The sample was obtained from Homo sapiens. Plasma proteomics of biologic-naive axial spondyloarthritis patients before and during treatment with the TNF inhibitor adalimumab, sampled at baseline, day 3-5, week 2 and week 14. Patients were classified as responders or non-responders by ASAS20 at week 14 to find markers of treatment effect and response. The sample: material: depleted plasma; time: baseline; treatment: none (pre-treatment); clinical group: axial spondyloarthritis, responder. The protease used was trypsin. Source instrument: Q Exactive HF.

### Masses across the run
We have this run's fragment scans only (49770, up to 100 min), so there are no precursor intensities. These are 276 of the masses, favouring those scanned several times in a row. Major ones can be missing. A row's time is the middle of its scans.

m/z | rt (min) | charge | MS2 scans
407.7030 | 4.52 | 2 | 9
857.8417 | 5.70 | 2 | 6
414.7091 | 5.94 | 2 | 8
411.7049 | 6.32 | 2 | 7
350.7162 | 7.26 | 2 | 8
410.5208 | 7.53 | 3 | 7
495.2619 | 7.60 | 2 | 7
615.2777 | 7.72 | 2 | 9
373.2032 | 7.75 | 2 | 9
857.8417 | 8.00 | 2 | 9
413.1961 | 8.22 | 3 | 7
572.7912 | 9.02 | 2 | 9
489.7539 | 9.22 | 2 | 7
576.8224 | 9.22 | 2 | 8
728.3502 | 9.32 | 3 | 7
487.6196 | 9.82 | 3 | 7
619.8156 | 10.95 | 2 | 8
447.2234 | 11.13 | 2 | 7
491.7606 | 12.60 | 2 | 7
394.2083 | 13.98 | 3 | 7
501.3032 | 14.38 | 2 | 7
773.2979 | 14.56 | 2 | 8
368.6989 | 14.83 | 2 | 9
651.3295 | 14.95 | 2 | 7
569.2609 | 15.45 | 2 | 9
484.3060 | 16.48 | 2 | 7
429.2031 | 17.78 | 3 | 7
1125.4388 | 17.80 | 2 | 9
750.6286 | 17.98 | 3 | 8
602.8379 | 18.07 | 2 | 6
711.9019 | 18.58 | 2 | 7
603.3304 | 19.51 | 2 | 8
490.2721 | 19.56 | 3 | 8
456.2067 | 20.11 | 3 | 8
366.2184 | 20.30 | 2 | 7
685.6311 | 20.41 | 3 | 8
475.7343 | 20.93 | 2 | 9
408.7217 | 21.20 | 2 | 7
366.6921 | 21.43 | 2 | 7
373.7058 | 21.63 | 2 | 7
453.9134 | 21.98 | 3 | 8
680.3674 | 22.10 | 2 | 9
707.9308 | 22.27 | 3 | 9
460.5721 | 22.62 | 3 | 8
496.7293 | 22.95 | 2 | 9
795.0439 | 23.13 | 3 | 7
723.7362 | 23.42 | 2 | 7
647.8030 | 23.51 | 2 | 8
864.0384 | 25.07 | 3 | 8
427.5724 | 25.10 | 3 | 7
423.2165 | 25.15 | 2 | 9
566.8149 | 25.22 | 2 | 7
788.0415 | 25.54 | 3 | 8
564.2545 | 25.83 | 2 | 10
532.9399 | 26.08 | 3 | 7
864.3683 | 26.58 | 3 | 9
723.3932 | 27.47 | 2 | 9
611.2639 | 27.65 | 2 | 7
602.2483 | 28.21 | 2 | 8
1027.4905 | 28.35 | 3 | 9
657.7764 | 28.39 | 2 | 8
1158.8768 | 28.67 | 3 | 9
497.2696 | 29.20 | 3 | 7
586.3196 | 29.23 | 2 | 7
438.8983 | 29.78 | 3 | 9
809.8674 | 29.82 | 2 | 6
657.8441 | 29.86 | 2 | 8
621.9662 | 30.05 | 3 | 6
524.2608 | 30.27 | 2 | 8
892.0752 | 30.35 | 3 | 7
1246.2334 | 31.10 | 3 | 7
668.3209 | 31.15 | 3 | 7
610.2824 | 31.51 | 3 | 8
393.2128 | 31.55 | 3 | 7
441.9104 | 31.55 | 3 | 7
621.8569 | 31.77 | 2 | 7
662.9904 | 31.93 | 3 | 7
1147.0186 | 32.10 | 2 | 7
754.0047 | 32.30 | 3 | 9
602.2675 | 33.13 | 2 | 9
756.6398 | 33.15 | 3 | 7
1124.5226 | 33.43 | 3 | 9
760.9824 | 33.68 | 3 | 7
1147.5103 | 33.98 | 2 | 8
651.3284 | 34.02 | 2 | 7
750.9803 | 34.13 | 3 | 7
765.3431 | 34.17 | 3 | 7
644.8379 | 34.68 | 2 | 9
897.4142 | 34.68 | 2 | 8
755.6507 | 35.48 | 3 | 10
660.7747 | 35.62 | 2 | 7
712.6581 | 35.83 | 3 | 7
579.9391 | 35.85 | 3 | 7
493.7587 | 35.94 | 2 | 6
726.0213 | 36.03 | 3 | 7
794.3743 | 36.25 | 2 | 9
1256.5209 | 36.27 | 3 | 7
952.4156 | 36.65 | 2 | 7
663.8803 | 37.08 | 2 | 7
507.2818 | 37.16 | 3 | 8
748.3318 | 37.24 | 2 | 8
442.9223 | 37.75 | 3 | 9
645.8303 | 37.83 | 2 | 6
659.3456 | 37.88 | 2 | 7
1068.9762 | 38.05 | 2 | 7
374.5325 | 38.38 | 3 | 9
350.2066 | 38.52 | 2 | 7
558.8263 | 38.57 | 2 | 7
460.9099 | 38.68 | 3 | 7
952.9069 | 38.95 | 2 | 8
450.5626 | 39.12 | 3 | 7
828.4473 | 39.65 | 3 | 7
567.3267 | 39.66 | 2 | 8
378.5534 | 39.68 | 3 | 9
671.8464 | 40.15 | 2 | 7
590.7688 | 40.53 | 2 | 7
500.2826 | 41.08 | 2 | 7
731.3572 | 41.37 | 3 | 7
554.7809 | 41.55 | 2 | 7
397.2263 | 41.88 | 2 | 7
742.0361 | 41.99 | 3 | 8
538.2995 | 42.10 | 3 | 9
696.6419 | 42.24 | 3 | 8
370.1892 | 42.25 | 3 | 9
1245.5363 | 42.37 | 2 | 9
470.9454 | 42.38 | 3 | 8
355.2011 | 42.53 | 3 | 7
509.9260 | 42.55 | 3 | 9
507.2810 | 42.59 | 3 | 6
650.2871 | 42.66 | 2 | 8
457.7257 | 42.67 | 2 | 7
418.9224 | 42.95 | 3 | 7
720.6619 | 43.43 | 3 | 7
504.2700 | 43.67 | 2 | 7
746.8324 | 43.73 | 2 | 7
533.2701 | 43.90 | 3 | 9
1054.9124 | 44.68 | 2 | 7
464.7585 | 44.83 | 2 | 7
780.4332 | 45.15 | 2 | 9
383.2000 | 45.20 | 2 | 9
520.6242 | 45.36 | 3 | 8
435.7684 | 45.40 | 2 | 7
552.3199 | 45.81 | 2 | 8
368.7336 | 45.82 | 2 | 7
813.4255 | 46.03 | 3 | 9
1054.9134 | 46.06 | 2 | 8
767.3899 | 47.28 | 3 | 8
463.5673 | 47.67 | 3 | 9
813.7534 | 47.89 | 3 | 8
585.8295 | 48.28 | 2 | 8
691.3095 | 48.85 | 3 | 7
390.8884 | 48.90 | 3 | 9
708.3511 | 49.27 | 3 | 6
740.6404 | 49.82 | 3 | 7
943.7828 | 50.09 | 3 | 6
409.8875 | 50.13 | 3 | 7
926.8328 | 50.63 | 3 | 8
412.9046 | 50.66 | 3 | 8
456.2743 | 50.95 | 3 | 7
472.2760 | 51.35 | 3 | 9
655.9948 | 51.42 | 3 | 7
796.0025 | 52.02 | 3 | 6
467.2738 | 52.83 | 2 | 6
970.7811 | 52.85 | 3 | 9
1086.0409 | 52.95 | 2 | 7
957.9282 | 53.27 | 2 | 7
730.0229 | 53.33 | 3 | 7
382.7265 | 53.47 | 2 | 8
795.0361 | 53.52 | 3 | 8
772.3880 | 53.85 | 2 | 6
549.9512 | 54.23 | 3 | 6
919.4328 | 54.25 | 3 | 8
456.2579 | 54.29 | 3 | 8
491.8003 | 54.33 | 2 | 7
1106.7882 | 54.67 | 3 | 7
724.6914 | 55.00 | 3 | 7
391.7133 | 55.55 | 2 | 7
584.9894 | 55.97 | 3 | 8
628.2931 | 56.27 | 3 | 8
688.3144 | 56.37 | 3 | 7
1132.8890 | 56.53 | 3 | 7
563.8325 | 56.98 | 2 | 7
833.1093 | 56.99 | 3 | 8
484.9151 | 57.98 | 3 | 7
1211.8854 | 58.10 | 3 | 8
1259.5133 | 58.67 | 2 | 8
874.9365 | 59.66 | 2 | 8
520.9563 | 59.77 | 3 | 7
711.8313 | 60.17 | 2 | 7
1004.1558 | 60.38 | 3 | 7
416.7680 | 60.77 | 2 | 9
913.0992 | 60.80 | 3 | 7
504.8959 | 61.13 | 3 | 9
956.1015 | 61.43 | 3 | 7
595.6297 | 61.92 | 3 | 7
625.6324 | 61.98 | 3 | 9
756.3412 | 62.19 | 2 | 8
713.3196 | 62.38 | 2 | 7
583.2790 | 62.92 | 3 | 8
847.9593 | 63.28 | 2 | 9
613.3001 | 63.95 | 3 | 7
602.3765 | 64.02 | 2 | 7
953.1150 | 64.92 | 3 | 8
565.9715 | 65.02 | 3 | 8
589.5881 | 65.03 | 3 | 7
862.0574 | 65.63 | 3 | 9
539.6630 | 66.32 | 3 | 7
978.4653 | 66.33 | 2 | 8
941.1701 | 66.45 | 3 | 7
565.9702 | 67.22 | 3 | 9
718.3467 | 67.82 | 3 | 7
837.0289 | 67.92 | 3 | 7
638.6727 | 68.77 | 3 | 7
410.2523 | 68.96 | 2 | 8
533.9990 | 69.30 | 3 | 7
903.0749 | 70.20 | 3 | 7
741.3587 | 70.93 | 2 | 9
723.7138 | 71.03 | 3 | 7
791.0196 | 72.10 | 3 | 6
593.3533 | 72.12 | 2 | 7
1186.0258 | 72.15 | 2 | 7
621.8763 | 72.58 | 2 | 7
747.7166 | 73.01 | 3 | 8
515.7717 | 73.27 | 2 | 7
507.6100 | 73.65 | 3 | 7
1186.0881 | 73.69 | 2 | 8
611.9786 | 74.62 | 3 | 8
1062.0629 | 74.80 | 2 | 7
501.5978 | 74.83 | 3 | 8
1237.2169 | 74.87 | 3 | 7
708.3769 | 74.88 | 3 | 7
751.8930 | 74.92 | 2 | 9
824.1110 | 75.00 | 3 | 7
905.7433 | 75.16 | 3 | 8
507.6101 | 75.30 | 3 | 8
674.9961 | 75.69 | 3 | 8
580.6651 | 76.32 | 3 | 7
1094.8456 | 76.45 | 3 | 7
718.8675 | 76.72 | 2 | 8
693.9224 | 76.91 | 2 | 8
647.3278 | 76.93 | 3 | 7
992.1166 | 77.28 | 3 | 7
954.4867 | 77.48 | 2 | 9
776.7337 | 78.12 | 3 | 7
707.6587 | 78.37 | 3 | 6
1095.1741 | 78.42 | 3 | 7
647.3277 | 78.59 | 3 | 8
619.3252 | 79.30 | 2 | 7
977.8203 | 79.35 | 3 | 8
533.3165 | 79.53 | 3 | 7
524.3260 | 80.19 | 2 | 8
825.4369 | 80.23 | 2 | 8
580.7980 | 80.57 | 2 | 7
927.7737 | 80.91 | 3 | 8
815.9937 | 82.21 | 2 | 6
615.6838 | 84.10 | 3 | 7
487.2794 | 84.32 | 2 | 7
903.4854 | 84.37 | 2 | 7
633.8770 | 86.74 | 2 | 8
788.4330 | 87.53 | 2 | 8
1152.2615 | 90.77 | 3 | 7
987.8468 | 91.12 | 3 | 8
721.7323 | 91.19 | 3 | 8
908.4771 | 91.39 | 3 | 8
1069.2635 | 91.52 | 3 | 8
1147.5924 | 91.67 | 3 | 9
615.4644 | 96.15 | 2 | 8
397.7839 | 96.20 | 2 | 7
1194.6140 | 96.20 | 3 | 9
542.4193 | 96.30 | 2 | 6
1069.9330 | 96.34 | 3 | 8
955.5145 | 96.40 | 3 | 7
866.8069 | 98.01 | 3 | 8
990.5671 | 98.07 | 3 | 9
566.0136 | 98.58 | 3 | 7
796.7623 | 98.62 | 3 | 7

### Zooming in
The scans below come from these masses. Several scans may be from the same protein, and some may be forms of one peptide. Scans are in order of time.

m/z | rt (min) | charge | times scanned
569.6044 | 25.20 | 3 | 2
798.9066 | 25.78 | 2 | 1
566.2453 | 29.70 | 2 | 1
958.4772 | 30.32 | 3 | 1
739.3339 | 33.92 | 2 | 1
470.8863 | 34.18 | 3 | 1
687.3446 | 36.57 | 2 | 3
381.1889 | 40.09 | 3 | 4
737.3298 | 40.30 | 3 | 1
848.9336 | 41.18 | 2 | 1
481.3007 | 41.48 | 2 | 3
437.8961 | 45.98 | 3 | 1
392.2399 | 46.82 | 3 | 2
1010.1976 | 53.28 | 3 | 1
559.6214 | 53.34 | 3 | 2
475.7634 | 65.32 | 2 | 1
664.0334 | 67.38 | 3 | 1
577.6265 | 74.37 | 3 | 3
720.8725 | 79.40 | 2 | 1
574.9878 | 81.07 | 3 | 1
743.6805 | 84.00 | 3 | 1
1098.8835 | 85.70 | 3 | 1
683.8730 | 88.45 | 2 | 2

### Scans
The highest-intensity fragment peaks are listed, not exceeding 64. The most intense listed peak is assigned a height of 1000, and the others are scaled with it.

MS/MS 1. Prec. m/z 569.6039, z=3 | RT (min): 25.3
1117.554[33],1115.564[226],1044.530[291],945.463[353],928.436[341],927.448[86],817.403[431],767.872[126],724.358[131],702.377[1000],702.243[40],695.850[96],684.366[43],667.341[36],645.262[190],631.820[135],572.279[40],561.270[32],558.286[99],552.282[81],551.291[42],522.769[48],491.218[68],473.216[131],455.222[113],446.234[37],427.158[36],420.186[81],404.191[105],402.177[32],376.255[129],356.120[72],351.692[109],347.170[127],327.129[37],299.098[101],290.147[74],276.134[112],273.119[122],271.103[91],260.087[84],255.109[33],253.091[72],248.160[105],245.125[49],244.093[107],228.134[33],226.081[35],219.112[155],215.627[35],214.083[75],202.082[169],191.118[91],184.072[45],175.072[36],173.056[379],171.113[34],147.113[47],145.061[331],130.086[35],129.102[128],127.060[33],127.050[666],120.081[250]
Top hit: GDSGGAFAVQDPNDKTK - 0.99
From: Complement C1s subcomponent (C1S, P09871)
Peak identities: 120.081: F immonium, 129.102: y1-H2O, 130.086: y1-NH3, 145.061: a2, 147.113: y1, 171.113: internal-AV, 173.056: b2, 184.072: internal-SGG-H2O, 191.118: internal-AF-CO, 202.082: internal-SGG, 219.112: internal-AF, 228.134: internal-VQ, 244.093: internal-QD, 248.160: y2, 260.087: b3, 273.119: internal-SGGA, 276.134: internal-GAF, 290.147: internal-AFA, 299.098: b4-H2O, 327.129: internal-DPN, 347.170: internal-GAFA, 351.692: y6^2, 356.120: b5-H2O, 376.255: y3, 427.158: b6-H2O, 455.222: internal-PNDK, 522.769: y9^2, 558.286: y10^2, 631.820: y11^2, 645.262: b8-H2O, 667.341: y12^2, 684.366: y6-H2O, 695.850: y13^2, 702.377: y6, 724.358: y14^2, 767.872: y15^2, 817.403: y7, 927.448: y8-H2O, 928.436: y8-NH3, 945.463: y8, 1044.530: y9, 1115.564: y10

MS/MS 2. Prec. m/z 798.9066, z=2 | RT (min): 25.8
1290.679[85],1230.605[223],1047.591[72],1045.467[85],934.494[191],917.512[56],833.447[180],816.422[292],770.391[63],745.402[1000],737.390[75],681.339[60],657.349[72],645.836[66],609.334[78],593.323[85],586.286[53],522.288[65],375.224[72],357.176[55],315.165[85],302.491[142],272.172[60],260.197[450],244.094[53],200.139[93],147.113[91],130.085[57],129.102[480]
Top hit: DKLLAM(ox)GSGNFGEIK with an M+1 precursor - 0.40; alternatively EMKELQTQYDALK - 0.15; alternatively DKLLAM(ox)GSGN(deam)FGEIK - 0.05; alternatively another sequence or form - 0.40
From: Transcription factor SOX-5 (SOX5, P35711), if the peptide is right
Peak identities, assuming the first: 129.102: y1-H2O, 130.085: y1-NH3, 147.113: y1, 260.197: y2, 593.323: y5, 745.402: b7

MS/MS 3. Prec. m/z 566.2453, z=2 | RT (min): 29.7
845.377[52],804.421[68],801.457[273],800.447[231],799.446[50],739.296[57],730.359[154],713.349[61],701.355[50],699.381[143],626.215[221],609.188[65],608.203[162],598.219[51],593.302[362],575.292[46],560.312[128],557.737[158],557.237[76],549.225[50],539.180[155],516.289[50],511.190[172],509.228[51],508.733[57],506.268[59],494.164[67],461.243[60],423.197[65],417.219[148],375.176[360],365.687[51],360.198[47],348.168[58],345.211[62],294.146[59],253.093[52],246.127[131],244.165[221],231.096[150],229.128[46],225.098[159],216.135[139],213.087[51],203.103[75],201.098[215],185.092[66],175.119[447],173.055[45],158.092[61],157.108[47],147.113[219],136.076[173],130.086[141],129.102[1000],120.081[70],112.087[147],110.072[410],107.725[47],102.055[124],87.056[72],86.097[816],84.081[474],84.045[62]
Top hit: DGNDHSLW(diox)R - 0.90
From: Complement C2 (C2, P06681)
Peak identities: 86.097: L/I immonium, 87.056: N immonium, 110.072: H immonium, 112.087: R-NH3 immonium, 157.108: y1-H2O, 158.092: y1-NH3, 173.055: b2, 175.119: y1, 365.687: y5^2, 375.176: y2-H2O, 423.197: y6^2, 506.268: y3, 508.733: y8^2, 511.190: a5, 539.180: b5, 557.237: precursor-H2O^2, 557.737: precursor-NH3^2, 575.292: y4-H2O, 593.302: y4, 598.219: a6, 608.203: b6-H2O, 609.188: b6-NH3, 626.215: b6, 730.359: y5, 739.296: b7, 845.377: y6

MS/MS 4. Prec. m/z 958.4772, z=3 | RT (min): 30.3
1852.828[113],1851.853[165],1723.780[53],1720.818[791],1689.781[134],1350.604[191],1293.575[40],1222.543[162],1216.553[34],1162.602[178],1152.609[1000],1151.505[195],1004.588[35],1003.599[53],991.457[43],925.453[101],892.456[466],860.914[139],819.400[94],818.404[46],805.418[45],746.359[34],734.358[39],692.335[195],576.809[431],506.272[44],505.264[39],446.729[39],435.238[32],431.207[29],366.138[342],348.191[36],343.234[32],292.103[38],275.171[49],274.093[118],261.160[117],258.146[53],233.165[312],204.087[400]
Top hit: unidentified

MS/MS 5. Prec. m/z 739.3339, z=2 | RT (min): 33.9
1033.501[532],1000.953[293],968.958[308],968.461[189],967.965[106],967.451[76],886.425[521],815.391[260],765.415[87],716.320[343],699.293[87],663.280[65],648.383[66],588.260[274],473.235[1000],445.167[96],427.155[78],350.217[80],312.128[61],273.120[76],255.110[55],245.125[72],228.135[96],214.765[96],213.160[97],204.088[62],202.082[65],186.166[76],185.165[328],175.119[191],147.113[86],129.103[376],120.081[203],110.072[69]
Relative to scan 1, the neutral mass is about 229.14 Da lighter. The peaks in common include that scan's y1. Moved by the same mass: that scan's y6 to 473.235 (y4 here), y7 to 588.260 (y5 here), y8 to 716.320 (y6 here), y9 to 815.391 (y7 here), y10 to 886.425 (y8 here).
Top hit: GDSGGAFAVQDPNDK - 0.99
From: Complement C1s subcomponent (C1S, P09871)
Peak identities: 120.081: F immonium, 129.103: y1-H2O, 147.113: y1, 202.082: internal-SGG, 228.135: internal-VQ, 273.120: internal-SGGA, 427.155: b6-H2O, 445.167: b6, 473.235: y4, 588.260: y5, 699.293: y6-NH3, 716.320: y6, 815.391: y7, 886.425: y8, 1033.501: y9

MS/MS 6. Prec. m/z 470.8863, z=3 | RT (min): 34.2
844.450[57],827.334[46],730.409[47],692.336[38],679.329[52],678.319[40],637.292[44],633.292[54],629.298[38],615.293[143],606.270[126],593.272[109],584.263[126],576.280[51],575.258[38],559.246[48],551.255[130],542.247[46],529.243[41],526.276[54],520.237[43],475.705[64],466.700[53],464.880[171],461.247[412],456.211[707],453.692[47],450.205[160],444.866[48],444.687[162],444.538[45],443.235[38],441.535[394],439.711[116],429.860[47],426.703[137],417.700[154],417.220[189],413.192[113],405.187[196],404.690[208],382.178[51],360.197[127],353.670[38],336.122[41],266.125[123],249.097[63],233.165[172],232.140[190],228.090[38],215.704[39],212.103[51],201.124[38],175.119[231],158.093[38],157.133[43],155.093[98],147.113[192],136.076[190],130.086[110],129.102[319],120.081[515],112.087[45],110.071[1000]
Top hit: HQFLLTGDTQGR, carrying a calcium ion in place of two protons (+37.947 Da) at an undetermined site - 0.90
From: Alpha-1B-glycoprotein (A1BG, P04217)
Peak identities: 110.071: H immonium, 112.087: R-NH3 immonium, 120.081: F immonium, 158.093: y1-NH3, 175.119: y1, 232.140: y2, 249.097: b2-NH3, 266.125: b2, 336.122: y6^2, 360.197: y3, 413.192: b3, 443.235: y4-H2O, 461.247: y4, 464.880: precursor-H2O^3, 466.700: b8-H2O^2, 475.705: b8^2, 526.276: b4, 637.292: y11^2

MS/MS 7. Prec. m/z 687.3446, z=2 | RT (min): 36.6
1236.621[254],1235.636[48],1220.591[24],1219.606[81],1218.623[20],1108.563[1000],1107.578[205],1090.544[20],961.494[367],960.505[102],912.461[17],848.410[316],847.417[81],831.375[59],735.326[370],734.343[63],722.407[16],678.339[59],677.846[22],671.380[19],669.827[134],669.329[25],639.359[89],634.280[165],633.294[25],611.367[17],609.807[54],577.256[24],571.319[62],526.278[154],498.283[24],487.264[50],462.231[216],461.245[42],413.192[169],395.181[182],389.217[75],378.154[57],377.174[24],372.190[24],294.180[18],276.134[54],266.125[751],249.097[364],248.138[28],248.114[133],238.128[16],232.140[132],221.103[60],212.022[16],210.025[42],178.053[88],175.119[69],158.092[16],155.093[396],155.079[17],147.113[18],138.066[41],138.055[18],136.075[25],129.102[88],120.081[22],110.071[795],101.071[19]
Top hit: no reliable match
Part of the spectrum fits: HQFLLTGDTQGR (2+), giving 175.119: y1, 232.140: y2, 266.125: b2, 413.192: b3, 461.245: y4, 526.278: b4, 633.294: y6, 639.359: b5, 734.343: y7, 912.461: b8, 960.505: y9, 1107.578: y10, 1235.636: y11

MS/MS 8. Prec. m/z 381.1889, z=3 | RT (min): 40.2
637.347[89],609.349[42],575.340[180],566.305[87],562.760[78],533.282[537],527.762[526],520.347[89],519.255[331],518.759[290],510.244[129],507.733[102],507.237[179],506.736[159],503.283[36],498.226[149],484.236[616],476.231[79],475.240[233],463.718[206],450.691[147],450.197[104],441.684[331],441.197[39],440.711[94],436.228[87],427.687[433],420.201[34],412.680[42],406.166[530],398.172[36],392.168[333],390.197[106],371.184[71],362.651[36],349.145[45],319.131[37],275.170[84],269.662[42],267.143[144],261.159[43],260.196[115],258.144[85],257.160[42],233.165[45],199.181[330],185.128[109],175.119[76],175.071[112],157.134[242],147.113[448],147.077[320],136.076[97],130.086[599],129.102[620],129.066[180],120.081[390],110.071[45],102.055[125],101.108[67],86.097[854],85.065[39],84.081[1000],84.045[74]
Top hit: FIQ(deam)EM(ox)ESLK - 0.20; alternatively FIQEM(ox)ESLK with an M+1 precursor - 0.05; alternatively another sequence or form - 0.75
From: Cilia- and flagella-associated protein 57 (CFAP57, Q96MR6), if the peptide is right
Peak identities, assuming the first: 84.045: E-H2O immonium, 84.081: K-NH3 immonium, 86.097: L/I immonium, 101.108: K immonium, 102.055: E immonium, 120.081: F immonium, 129.102: y1-H2O, 130.086: y1-NH3, 147.113: y1, 233.165: a2, 260.196: y2, 261.159: b2, 390.197: b3, 441.197: y7^2

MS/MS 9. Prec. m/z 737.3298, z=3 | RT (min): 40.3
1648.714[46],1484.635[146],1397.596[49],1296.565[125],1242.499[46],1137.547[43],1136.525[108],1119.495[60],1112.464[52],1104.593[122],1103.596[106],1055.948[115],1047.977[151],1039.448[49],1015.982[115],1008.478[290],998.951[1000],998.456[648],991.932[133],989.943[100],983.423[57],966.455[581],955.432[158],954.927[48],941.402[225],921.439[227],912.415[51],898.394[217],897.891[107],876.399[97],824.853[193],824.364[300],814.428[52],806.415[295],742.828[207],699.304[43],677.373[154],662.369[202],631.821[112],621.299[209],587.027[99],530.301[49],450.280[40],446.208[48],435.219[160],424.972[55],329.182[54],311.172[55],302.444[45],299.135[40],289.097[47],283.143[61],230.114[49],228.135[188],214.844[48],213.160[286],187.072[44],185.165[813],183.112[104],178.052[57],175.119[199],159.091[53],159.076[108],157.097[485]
Top hit: VGATSFYSTC(cam)QSN(deam)GKWSNSK - 0.99
From: Complement C1s subcomponent (C1S, P09871)
Peak identities: 157.097: b2, 159.091: W immonium, 228.135: b3, 230.114: internal-GAT, 311.172: b4-H2O, 329.182: b4, 435.219: y4, 621.299: y5, 699.304: y12^2, 742.828: y13^2, 806.415: y7, 824.364: y14^2, 897.891: y15^2, 898.394: y15^2 13C, 921.439: y8, 941.402: y16^2, 983.423: y17-NH3^2, 991.932: y17^2, 1008.478: y9, 1055.948: y19^2, 1119.495: y10-NH3, 1136.525: y10, 1296.565: y11, 1397.596: y12, 1484.635: y13

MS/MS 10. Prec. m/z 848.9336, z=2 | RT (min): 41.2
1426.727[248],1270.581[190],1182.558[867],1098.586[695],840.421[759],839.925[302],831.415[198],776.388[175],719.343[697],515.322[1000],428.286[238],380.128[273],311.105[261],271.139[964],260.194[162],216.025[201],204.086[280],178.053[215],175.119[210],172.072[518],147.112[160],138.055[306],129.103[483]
Top hit: NGVAQEPVHLDSPAIK, carrying a sodium ion in place of a proton (+21.982 Da) at an undetermined site - 0.40; alternatively another sequence or form - 0.60
From: Alpha-1B-glycoprotein (A1BG, P04217), if the peptide is right
Peak identities: 129.103: y1-H2O, 147.112: y1, 172.072: b2, 260.194: y2, 271.139: b3, 428.286: y4, 515.322: y5, 719.343: b14^2, 839.925: precursor-H2O^2, 840.421: precursor-NH3^2, 1098.586: y10, 1182.558: b11, 1426.727: y13

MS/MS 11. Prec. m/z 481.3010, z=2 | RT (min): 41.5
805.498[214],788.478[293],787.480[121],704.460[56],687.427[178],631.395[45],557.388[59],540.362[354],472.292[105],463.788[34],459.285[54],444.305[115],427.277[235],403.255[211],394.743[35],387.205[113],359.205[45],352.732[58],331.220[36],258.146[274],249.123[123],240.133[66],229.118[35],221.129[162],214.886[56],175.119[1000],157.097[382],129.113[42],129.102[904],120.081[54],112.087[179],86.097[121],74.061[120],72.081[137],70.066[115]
Top hit: GVTFLLRR - 0.99
From: Alpha-1B-glycoprotein (A1BG, P04217)
Peak identities: 72.081: V immonium, 74.061: T immonium, 86.097: L/I immonium, 112.087: R-NH3 immonium, 120.081: F immonium, 129.102: a2, 129.113: R immonium, 157.097: b2, 175.119: y1, 221.129: internal-TF-CO, 240.133: b3-H2O, 249.123: internal-TF, 258.146: b3, 331.220: y2, 352.732: y5^2, 387.205: b4-H2O, 394.743: y6-NH3^2, 403.255: y6^2, 427.277: y3-NH3, 444.305: y3, 472.292: precursor-H2O^2, 540.362: y4-NH3, 557.388: y4, 687.427: y5-NH3, 704.460: y5, 787.480: b7, 788.478: y6-NH3, 805.498: y6

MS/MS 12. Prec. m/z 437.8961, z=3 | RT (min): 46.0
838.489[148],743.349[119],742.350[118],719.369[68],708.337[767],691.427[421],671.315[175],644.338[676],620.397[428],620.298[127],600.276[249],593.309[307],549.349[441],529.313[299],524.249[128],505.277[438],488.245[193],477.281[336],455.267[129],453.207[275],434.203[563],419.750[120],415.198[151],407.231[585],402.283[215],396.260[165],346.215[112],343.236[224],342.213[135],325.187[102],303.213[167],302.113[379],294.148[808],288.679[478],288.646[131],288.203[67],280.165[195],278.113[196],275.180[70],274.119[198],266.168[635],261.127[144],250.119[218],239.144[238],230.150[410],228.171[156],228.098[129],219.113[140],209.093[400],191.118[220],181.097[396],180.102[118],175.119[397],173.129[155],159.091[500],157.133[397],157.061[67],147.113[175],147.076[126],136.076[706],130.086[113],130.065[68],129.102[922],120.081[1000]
Top hit: VKNYVDWIM(ox)K - 0.99
From: Complement C1s subcomponent (C1S, P09871)
Peak identities: 129.102: y1-H2O, 130.086: y1-NH3, 136.076: Y immonium, 147.113: y1, 159.091: W immonium, 228.171: b2, 230.150: y2-CH4SO, 288.646: y4-NH3^2, 294.148: y2, 325.187: b3-NH3, 342.213: b3, 343.236: y3-CH4SO, 407.231: y3, 415.198: internal-DWI, 477.281: a4, 488.245: b4-NH3, 505.277: b4, 529.313: y4-CH4SO, 593.309: y4, 644.338: y5-CH4SO, 708.337: y5, 719.369: b6

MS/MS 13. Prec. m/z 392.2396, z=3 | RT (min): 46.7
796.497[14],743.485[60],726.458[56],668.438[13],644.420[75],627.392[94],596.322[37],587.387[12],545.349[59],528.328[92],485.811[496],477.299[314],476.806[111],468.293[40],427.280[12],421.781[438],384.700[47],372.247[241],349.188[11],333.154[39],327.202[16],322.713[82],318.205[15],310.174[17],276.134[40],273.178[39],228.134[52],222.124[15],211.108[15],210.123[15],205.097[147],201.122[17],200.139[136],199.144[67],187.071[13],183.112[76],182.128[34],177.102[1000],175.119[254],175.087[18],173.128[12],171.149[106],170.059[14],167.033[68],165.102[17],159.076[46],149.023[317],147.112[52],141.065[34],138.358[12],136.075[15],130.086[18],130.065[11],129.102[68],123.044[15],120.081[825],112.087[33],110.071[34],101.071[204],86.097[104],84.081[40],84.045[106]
Top hit: GFQVVVTLRR - 0.99
From: Complement C1s subcomponent (C1S, P09871)
Peak identities: 84.045: Q-NH3 immonium, 86.097: L/I immonium, 101.071: Q immonium, 112.087: R-NH3 immonium, 120.081: F immonium, 171.149: internal-VV-CO, 173.128: internal-VT-CO, 175.119: y1, 177.102: a2, 183.112: internal-VT-H2O, 199.144: internal-VV, 200.139: internal-QV-CO, 201.122: internal-VT, 205.097: b2, 228.134: internal-QV, 273.178: y4^2, 276.134: internal-FQ, 322.713: y5^2, 327.202: internal-QVV, 333.154: b3, 372.247: y6^2, 421.781: y7^2, 427.280: y3-NH3, 476.806: y8-H2O^2, 477.299: y8-NH3^2, 485.811: y8^2, 528.328: y4-NH3, 545.349: y4, 627.392: y5-NH3, 644.420: y5, 726.458: y6-NH3, 743.485: y6

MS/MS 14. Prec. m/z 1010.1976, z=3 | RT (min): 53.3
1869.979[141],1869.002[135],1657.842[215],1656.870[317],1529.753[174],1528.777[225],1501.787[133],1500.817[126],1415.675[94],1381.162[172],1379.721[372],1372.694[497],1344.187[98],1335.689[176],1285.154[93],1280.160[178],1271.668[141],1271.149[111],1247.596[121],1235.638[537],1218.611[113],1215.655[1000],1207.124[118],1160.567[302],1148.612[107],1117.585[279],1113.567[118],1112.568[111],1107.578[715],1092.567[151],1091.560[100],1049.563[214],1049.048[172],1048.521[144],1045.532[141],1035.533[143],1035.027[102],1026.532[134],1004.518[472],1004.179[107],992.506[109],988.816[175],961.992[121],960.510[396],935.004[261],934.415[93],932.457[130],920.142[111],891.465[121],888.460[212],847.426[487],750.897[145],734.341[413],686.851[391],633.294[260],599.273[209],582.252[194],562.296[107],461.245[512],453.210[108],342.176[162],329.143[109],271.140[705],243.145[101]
Top hit: NGVAQEPVHLDSPAIKHQFLLTGDTQGR - 0.90
From: Alpha-1B-glycoprotein (A1BG, P04217)
Peak identities: 243.145: a3, 271.140: b3, 329.143: internal-AQE, 342.176: b4, 453.210: b5-NH3, 461.245: y4, 562.296: internal-PVHLD, 582.252: b6-NH3, 599.273: b6, 633.294: y6, 686.851: y12^2, 734.341: y7, 750.897: y13^2, 847.426: y8, 888.460: b17-H2O^2, 920.142: y25^3, 932.457: b9, 935.004: y17^2, 960.510: y9, 992.506: y18^2, 1004.179: precursor-H2O^3, 1004.518: precursor-NH3^3, 1035.027: b19^2, 1035.533: b19^2 13C, 1045.532: b10, 1049.048: y19^2, 1091.560: b20^2, 1107.578: y10, 1117.585: y20^2, 1160.567: b11, 1207.124: y22-NH3^2, 1215.655: y22^2, 1218.611: y11-NH3, 1235.638: y11, 1247.596: b12, 1271.149: y23-H2O^2, 1271.668: y23-NH3^2, 1280.160: y23^2, 1335.689: y24-NH3^2, 1344.187: y24^2, 1372.694: y12, 1379.721: y25^2, 1415.675: b14, 1528.777: b15, 1656.870: b16, 1869.002: y17

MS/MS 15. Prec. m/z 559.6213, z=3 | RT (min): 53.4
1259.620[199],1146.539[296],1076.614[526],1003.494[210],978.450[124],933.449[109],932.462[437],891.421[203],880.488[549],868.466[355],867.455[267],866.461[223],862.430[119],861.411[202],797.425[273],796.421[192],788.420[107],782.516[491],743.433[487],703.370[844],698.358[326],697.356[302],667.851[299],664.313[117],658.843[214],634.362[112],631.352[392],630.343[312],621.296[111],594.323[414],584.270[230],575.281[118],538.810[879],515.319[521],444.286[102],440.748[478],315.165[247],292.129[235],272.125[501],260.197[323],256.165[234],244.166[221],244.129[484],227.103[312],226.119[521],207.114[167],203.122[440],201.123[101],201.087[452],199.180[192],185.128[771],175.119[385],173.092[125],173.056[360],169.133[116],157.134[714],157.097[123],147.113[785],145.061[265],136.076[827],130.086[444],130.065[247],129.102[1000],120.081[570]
Top hit: N(deam)GVAQ(deam)EPVHLDSPAIK - 0.98
From: Alpha-1B-glycoprotein (A1BG, P04217)
Peak identities: 129.102: y1-H2O, 130.086: y1-NH3, 145.061: a2, 147.113: y1, 173.056: b2, 244.129: a3, 260.197: y2, 272.125: b3, 440.748: y8^2, 515.319: y5, 538.810: y10^2, 594.323: y11-H2O^2, 630.343: y6, 658.843: y12-H2O^2, 667.851: y12^2, 703.370: y13^2, 743.433: y7, 880.488: y8, 1076.614: y10

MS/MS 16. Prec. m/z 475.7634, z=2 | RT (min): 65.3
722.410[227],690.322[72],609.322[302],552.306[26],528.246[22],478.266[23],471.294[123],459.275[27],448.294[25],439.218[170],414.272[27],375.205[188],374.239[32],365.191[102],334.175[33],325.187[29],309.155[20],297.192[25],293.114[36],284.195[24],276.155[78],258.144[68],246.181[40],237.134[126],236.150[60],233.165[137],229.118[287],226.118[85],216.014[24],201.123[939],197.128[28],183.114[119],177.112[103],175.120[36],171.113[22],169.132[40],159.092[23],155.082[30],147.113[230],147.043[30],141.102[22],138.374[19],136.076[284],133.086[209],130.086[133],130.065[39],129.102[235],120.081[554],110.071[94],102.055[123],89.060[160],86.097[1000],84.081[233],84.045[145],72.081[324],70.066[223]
Top hit: DLLGIYEK - 0.99
From: Phosphatidylinositol-glycan-specific phospholipase D (GPLD1, P80108)
Peak identities: 84.045: E-H2O immonium, 84.081: K-NH3 immonium, 86.097: L/I immonium, 102.055: E immonium, 129.102: y1-H2O, 130.086: y1-NH3, 136.076: Y immonium, 147.113: y1, 171.113: internal-LG, 201.123: a2, 229.118: b2, 258.144: y2-H2O, 276.155: y2, 284.195: internal-LLG, 293.114: internal-YE, 334.175: internal-GIY, 439.218: y3, 552.306: y4, 609.322: y5, 722.410: y6

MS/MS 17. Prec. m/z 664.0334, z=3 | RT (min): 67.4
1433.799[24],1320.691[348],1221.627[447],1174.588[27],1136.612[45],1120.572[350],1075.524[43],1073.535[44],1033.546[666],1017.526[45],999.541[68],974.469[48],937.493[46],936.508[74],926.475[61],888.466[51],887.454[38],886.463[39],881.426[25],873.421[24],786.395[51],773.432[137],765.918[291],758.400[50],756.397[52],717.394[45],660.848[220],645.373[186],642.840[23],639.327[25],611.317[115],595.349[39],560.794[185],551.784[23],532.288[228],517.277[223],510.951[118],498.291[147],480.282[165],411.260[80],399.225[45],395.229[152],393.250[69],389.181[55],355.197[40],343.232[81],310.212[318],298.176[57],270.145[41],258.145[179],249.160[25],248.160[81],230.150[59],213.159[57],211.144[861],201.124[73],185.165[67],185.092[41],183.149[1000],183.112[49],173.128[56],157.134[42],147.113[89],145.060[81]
Top hit: unknown

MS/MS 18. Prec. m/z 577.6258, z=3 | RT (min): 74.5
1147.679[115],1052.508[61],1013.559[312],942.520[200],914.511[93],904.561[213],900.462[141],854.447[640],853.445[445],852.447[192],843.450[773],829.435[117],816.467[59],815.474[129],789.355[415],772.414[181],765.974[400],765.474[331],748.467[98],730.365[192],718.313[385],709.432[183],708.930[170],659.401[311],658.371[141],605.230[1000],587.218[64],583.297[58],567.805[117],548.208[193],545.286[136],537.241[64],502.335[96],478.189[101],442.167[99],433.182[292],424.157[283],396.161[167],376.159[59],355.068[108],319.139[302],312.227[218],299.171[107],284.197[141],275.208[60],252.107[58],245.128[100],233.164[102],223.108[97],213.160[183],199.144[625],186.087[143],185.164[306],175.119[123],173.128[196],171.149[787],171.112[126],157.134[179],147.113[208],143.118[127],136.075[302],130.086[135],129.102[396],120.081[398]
Top hit: IFFHLNAVALGDGGHY - 0.99
From: Alpha-1B-glycoprotein (A1BG, P04217)
Peak identities: 120.081: F immonium, 136.075: Y immonium, 233.164: a2, 252.107: internal-GGH, 284.197: internal-VAL, 299.171: internal-LNA, 319.139: y2, 376.159: y3, 433.182: y4, 545.286: b4, 548.208: y5, 587.218: y6-H2O, 605.230: y6, 658.371: b5, 718.313: y7, 772.414: b6, 789.355: y8, 843.450: b7, 942.520: b8, 1013.559: b9

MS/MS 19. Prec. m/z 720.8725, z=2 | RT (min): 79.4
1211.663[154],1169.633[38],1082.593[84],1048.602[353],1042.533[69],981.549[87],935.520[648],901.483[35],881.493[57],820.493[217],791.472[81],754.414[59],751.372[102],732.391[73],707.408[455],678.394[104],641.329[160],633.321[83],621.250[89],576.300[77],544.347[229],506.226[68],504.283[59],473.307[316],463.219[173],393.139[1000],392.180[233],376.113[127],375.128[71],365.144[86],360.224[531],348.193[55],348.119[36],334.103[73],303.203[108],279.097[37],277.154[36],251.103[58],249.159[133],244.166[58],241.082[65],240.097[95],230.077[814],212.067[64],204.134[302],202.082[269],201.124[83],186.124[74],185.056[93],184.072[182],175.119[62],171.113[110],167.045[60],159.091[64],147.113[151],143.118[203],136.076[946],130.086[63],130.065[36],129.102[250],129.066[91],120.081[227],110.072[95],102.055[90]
Top hit: NDYLDIYAIGVGK - 0.99
From: Complement C2 (C2, P06681)
Peak identities: 129.102: y1-H2O, 130.086: y1-NH3, 136.076: Y immonium, 143.118: internal-IG-CO, 147.113: y1, 171.113: internal-IG, 186.124: y2-H2O, 202.082: a2, 204.134: y2, 212.067: b2-H2O, 230.077: b2, 249.159: internal-YL-CO, 251.103: internal-DY-CO, 277.154: internal-YL, 279.097: internal-DY, 303.203: y3, 348.193: internal-IYA, 360.224: y4, 365.144: a3, 375.128: b3-H2O, 376.113: b3-NH3, 392.180: internal-DYL, 393.139: b3, 463.219: internal-DIYA, 473.307: y5, 506.226: b4, 544.347: y6, 621.250: b5, 707.408: y7, 820.493: y8, 935.520: y9, 1048.602: y10, 1211.663: y11

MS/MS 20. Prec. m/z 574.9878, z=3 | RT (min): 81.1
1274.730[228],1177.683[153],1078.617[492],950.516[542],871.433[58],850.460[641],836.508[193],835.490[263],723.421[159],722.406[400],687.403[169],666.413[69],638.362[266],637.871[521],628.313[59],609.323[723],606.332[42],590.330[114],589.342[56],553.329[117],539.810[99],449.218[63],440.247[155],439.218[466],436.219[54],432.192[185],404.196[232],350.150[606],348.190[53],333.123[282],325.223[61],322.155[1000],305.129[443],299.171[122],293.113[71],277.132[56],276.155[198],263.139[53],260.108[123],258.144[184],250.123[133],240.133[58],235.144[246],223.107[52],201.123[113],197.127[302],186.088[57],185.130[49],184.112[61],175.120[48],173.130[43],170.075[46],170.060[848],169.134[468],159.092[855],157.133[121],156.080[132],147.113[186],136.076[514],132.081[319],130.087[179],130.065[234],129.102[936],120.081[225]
Compared with scan 16, the neutral mass is about 772.43 Da heavier. The peaks in common include scan 16's y1, y2, y3, y5 and y6.
Top hit: WYVPVKDLLGIYEK - 0.99
From: Phosphatidylinositol-glycan-specific phospholipase D (GPLD1, P80108)
Peak identities: 129.102: y1-H2O, 130.087: y1-NH3, 136.076: Y immonium, 147.113: y1, 159.092: W immonium, 169.134: internal-VP-CO, 197.127: internal-VP, 235.144: internal-YV-CO, 258.144: y2-H2O, 263.139: internal-YV, 276.155: y2, 293.113: internal-YE, 322.155: a2, 325.223: internal-PVK, 350.150: b2, 436.219: b7-NH3^2, 439.218: y3, 440.247: internal-PVKD, 449.218: b3, 539.810: y9^2, 553.329: internal-PVKDL, 589.342: y10^2, 609.323: y5, 637.871: y11^2, 666.413: internal-PVKDLL, 687.403: y12^2, 722.406: y6, 835.490: y7, 871.433: b7-NH3, 950.516: y8, 1078.617: y9, 1177.683: y10, 1274.730: y11

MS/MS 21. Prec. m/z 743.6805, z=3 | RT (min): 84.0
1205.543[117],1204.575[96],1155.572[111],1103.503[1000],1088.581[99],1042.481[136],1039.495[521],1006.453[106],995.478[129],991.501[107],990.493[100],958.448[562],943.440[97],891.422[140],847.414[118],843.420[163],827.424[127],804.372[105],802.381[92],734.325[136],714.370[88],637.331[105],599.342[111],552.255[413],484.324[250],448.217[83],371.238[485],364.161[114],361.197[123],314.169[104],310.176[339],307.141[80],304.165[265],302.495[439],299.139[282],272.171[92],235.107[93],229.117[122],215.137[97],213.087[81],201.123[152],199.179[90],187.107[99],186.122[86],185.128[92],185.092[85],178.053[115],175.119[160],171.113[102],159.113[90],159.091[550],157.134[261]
Top hit: GVFFSVN(deam)SWTPDSM(ox)SFIYK - 0.65; alternatively GVFFSVNSWTPDSM(ox)SFIYK with an M+1 precursor - 0.25
From: Phosphatidylinositol-glycan-specific phospholipase D (GPLD1, P80108)
Peak identities, assuming the first: 159.091: W immonium, 304.165: b3, 310.176: y2, 552.255: y9^2, 637.331: b6, 827.424: y7-CH4SO, 891.422: y7, 1006.453: y8, 1103.503: y9, 1205.543: b11-H2O

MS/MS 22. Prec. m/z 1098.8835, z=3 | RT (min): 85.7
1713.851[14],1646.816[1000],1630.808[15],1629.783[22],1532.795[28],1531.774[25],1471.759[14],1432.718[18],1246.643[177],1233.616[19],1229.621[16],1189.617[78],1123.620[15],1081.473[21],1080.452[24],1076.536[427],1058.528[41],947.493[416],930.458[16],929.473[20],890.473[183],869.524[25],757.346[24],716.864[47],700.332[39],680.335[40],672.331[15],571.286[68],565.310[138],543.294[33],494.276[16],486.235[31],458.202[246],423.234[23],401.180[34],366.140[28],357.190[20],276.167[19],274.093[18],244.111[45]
Top hit: no peptide assigned

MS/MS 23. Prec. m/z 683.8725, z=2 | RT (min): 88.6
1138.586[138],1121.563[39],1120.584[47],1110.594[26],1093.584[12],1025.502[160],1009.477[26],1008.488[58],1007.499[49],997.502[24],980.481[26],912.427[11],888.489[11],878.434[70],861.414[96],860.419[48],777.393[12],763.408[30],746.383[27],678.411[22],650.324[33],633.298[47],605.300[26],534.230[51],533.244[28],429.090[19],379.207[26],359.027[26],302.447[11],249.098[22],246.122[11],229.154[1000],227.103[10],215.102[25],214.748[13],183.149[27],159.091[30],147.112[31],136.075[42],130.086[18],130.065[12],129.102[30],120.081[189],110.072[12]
Top hit: QHLGDVLN(deam)FLPL - 0.99
From: Complement C2 (C2, P06681)
Peak identities: 110.072: H immonium, 120.081: F immonium, 215.102: internal-DV, 229.154: y2, 249.098: b2-NH3, 379.207: b3, 533.244: b5-H2O, 534.230: b5-NH3, 633.298: b6-NH3, 650.324: b6, 746.383: b7-NH3, 763.408: b7, 860.419: b8-H2O, 861.414: b8-NH3, 878.434: b8, 997.502: a9, 1007.499: b9-H2O, 1025.502: b9, 1110.594: a10, 1120.584: b10-H2O, 1121.563: b10-NH3, 1138.586: b10

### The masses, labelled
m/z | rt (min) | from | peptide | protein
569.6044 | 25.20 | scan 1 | GDSGGAFAVQDPNDKTK | C1S
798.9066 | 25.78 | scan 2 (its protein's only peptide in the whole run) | DKLLAM(ox)GSGNFGEIK with an M+1 precursor (only a guess) | SOX5, if the peptide is right (rests on one peptide)
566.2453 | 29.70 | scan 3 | DGNDHSLW(diox)R | C2
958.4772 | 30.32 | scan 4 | unknown | -
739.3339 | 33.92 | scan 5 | GDSGGAFAVQDPNDK | C1S
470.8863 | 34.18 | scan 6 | HQFLLTGDTQGR with a calcium ion in place of two protons (+37.947 Da); the site is not settled | A1BG
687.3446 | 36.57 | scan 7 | unknown | -
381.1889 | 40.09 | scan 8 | FIQ(deam)EM(ox)ESLK (only a guess) | CFAP57, if the peptide is right
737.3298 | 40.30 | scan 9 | VGATSFYSTC(cam)QSN(deam)GKWSNSK | C1S
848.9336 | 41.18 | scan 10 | NGVAQEPVHLDSPAIK, carrying a sodium ion in place of a proton (+21.982 Da) at an undetermined site (only a guess) | A1BG, if the peptide is right
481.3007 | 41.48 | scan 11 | GVTFLLRR | A1BG
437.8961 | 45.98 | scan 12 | VKNYVDWIM(ox)K | C1S
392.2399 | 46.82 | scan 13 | GFQVVVTLRR | C1S
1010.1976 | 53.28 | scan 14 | NGVAQEPVHLDSPAIKHQFLLTGDTQGR | A1BG
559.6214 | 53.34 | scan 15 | N(deam)GVAQ(deam)EPVHLDSPAIK | A1BG
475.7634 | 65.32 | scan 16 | DLLGIYEK | GPLD1
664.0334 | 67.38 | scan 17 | unknown | -
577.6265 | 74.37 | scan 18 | IFFHLNAVALGDGGHY | A1BG
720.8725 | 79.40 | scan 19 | NDYLDIYAIGVGK | C2
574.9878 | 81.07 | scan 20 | WYVPVKDLLGIYEK | GPLD1
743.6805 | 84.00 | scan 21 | GVFFSVN(deam)SWTPDSM(ox)SFIYK (uncertain) | GPLD1
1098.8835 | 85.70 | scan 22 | unknown | -
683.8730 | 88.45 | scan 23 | QHLGDVLN(deam)FLPL | C2

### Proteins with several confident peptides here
- Scans 1, 5, 9, 12 and 13: 5 peptides of Complement C1s subcomponent (C1S, P09871). These scans cover residues 211-220, 332-351, 630-646 and 668-677 of its 688 residues.
- Scans 3, 19 and 23: 3 peptides of Complement C2 (C2, P06681). These scans cover residues 403-415, 511-519 and 741-752 of its 752 residues.
- Scans 6, 11, 14, 15 and 18: 5 peptides of Alpha-1B-glycoprotein (A1BG, P04217). These scans cover residues 63-90, 145-152 and 262-277 of its 495 residues. Scan 10 may belong here too.
- Scans 16, 20 and 21: 3 peptides of Phosphatidylinositol-glycan-specific phospholipase D (GPLD1, P80108). These scans cover residues 182-195 and 326-344 of its 840 residues.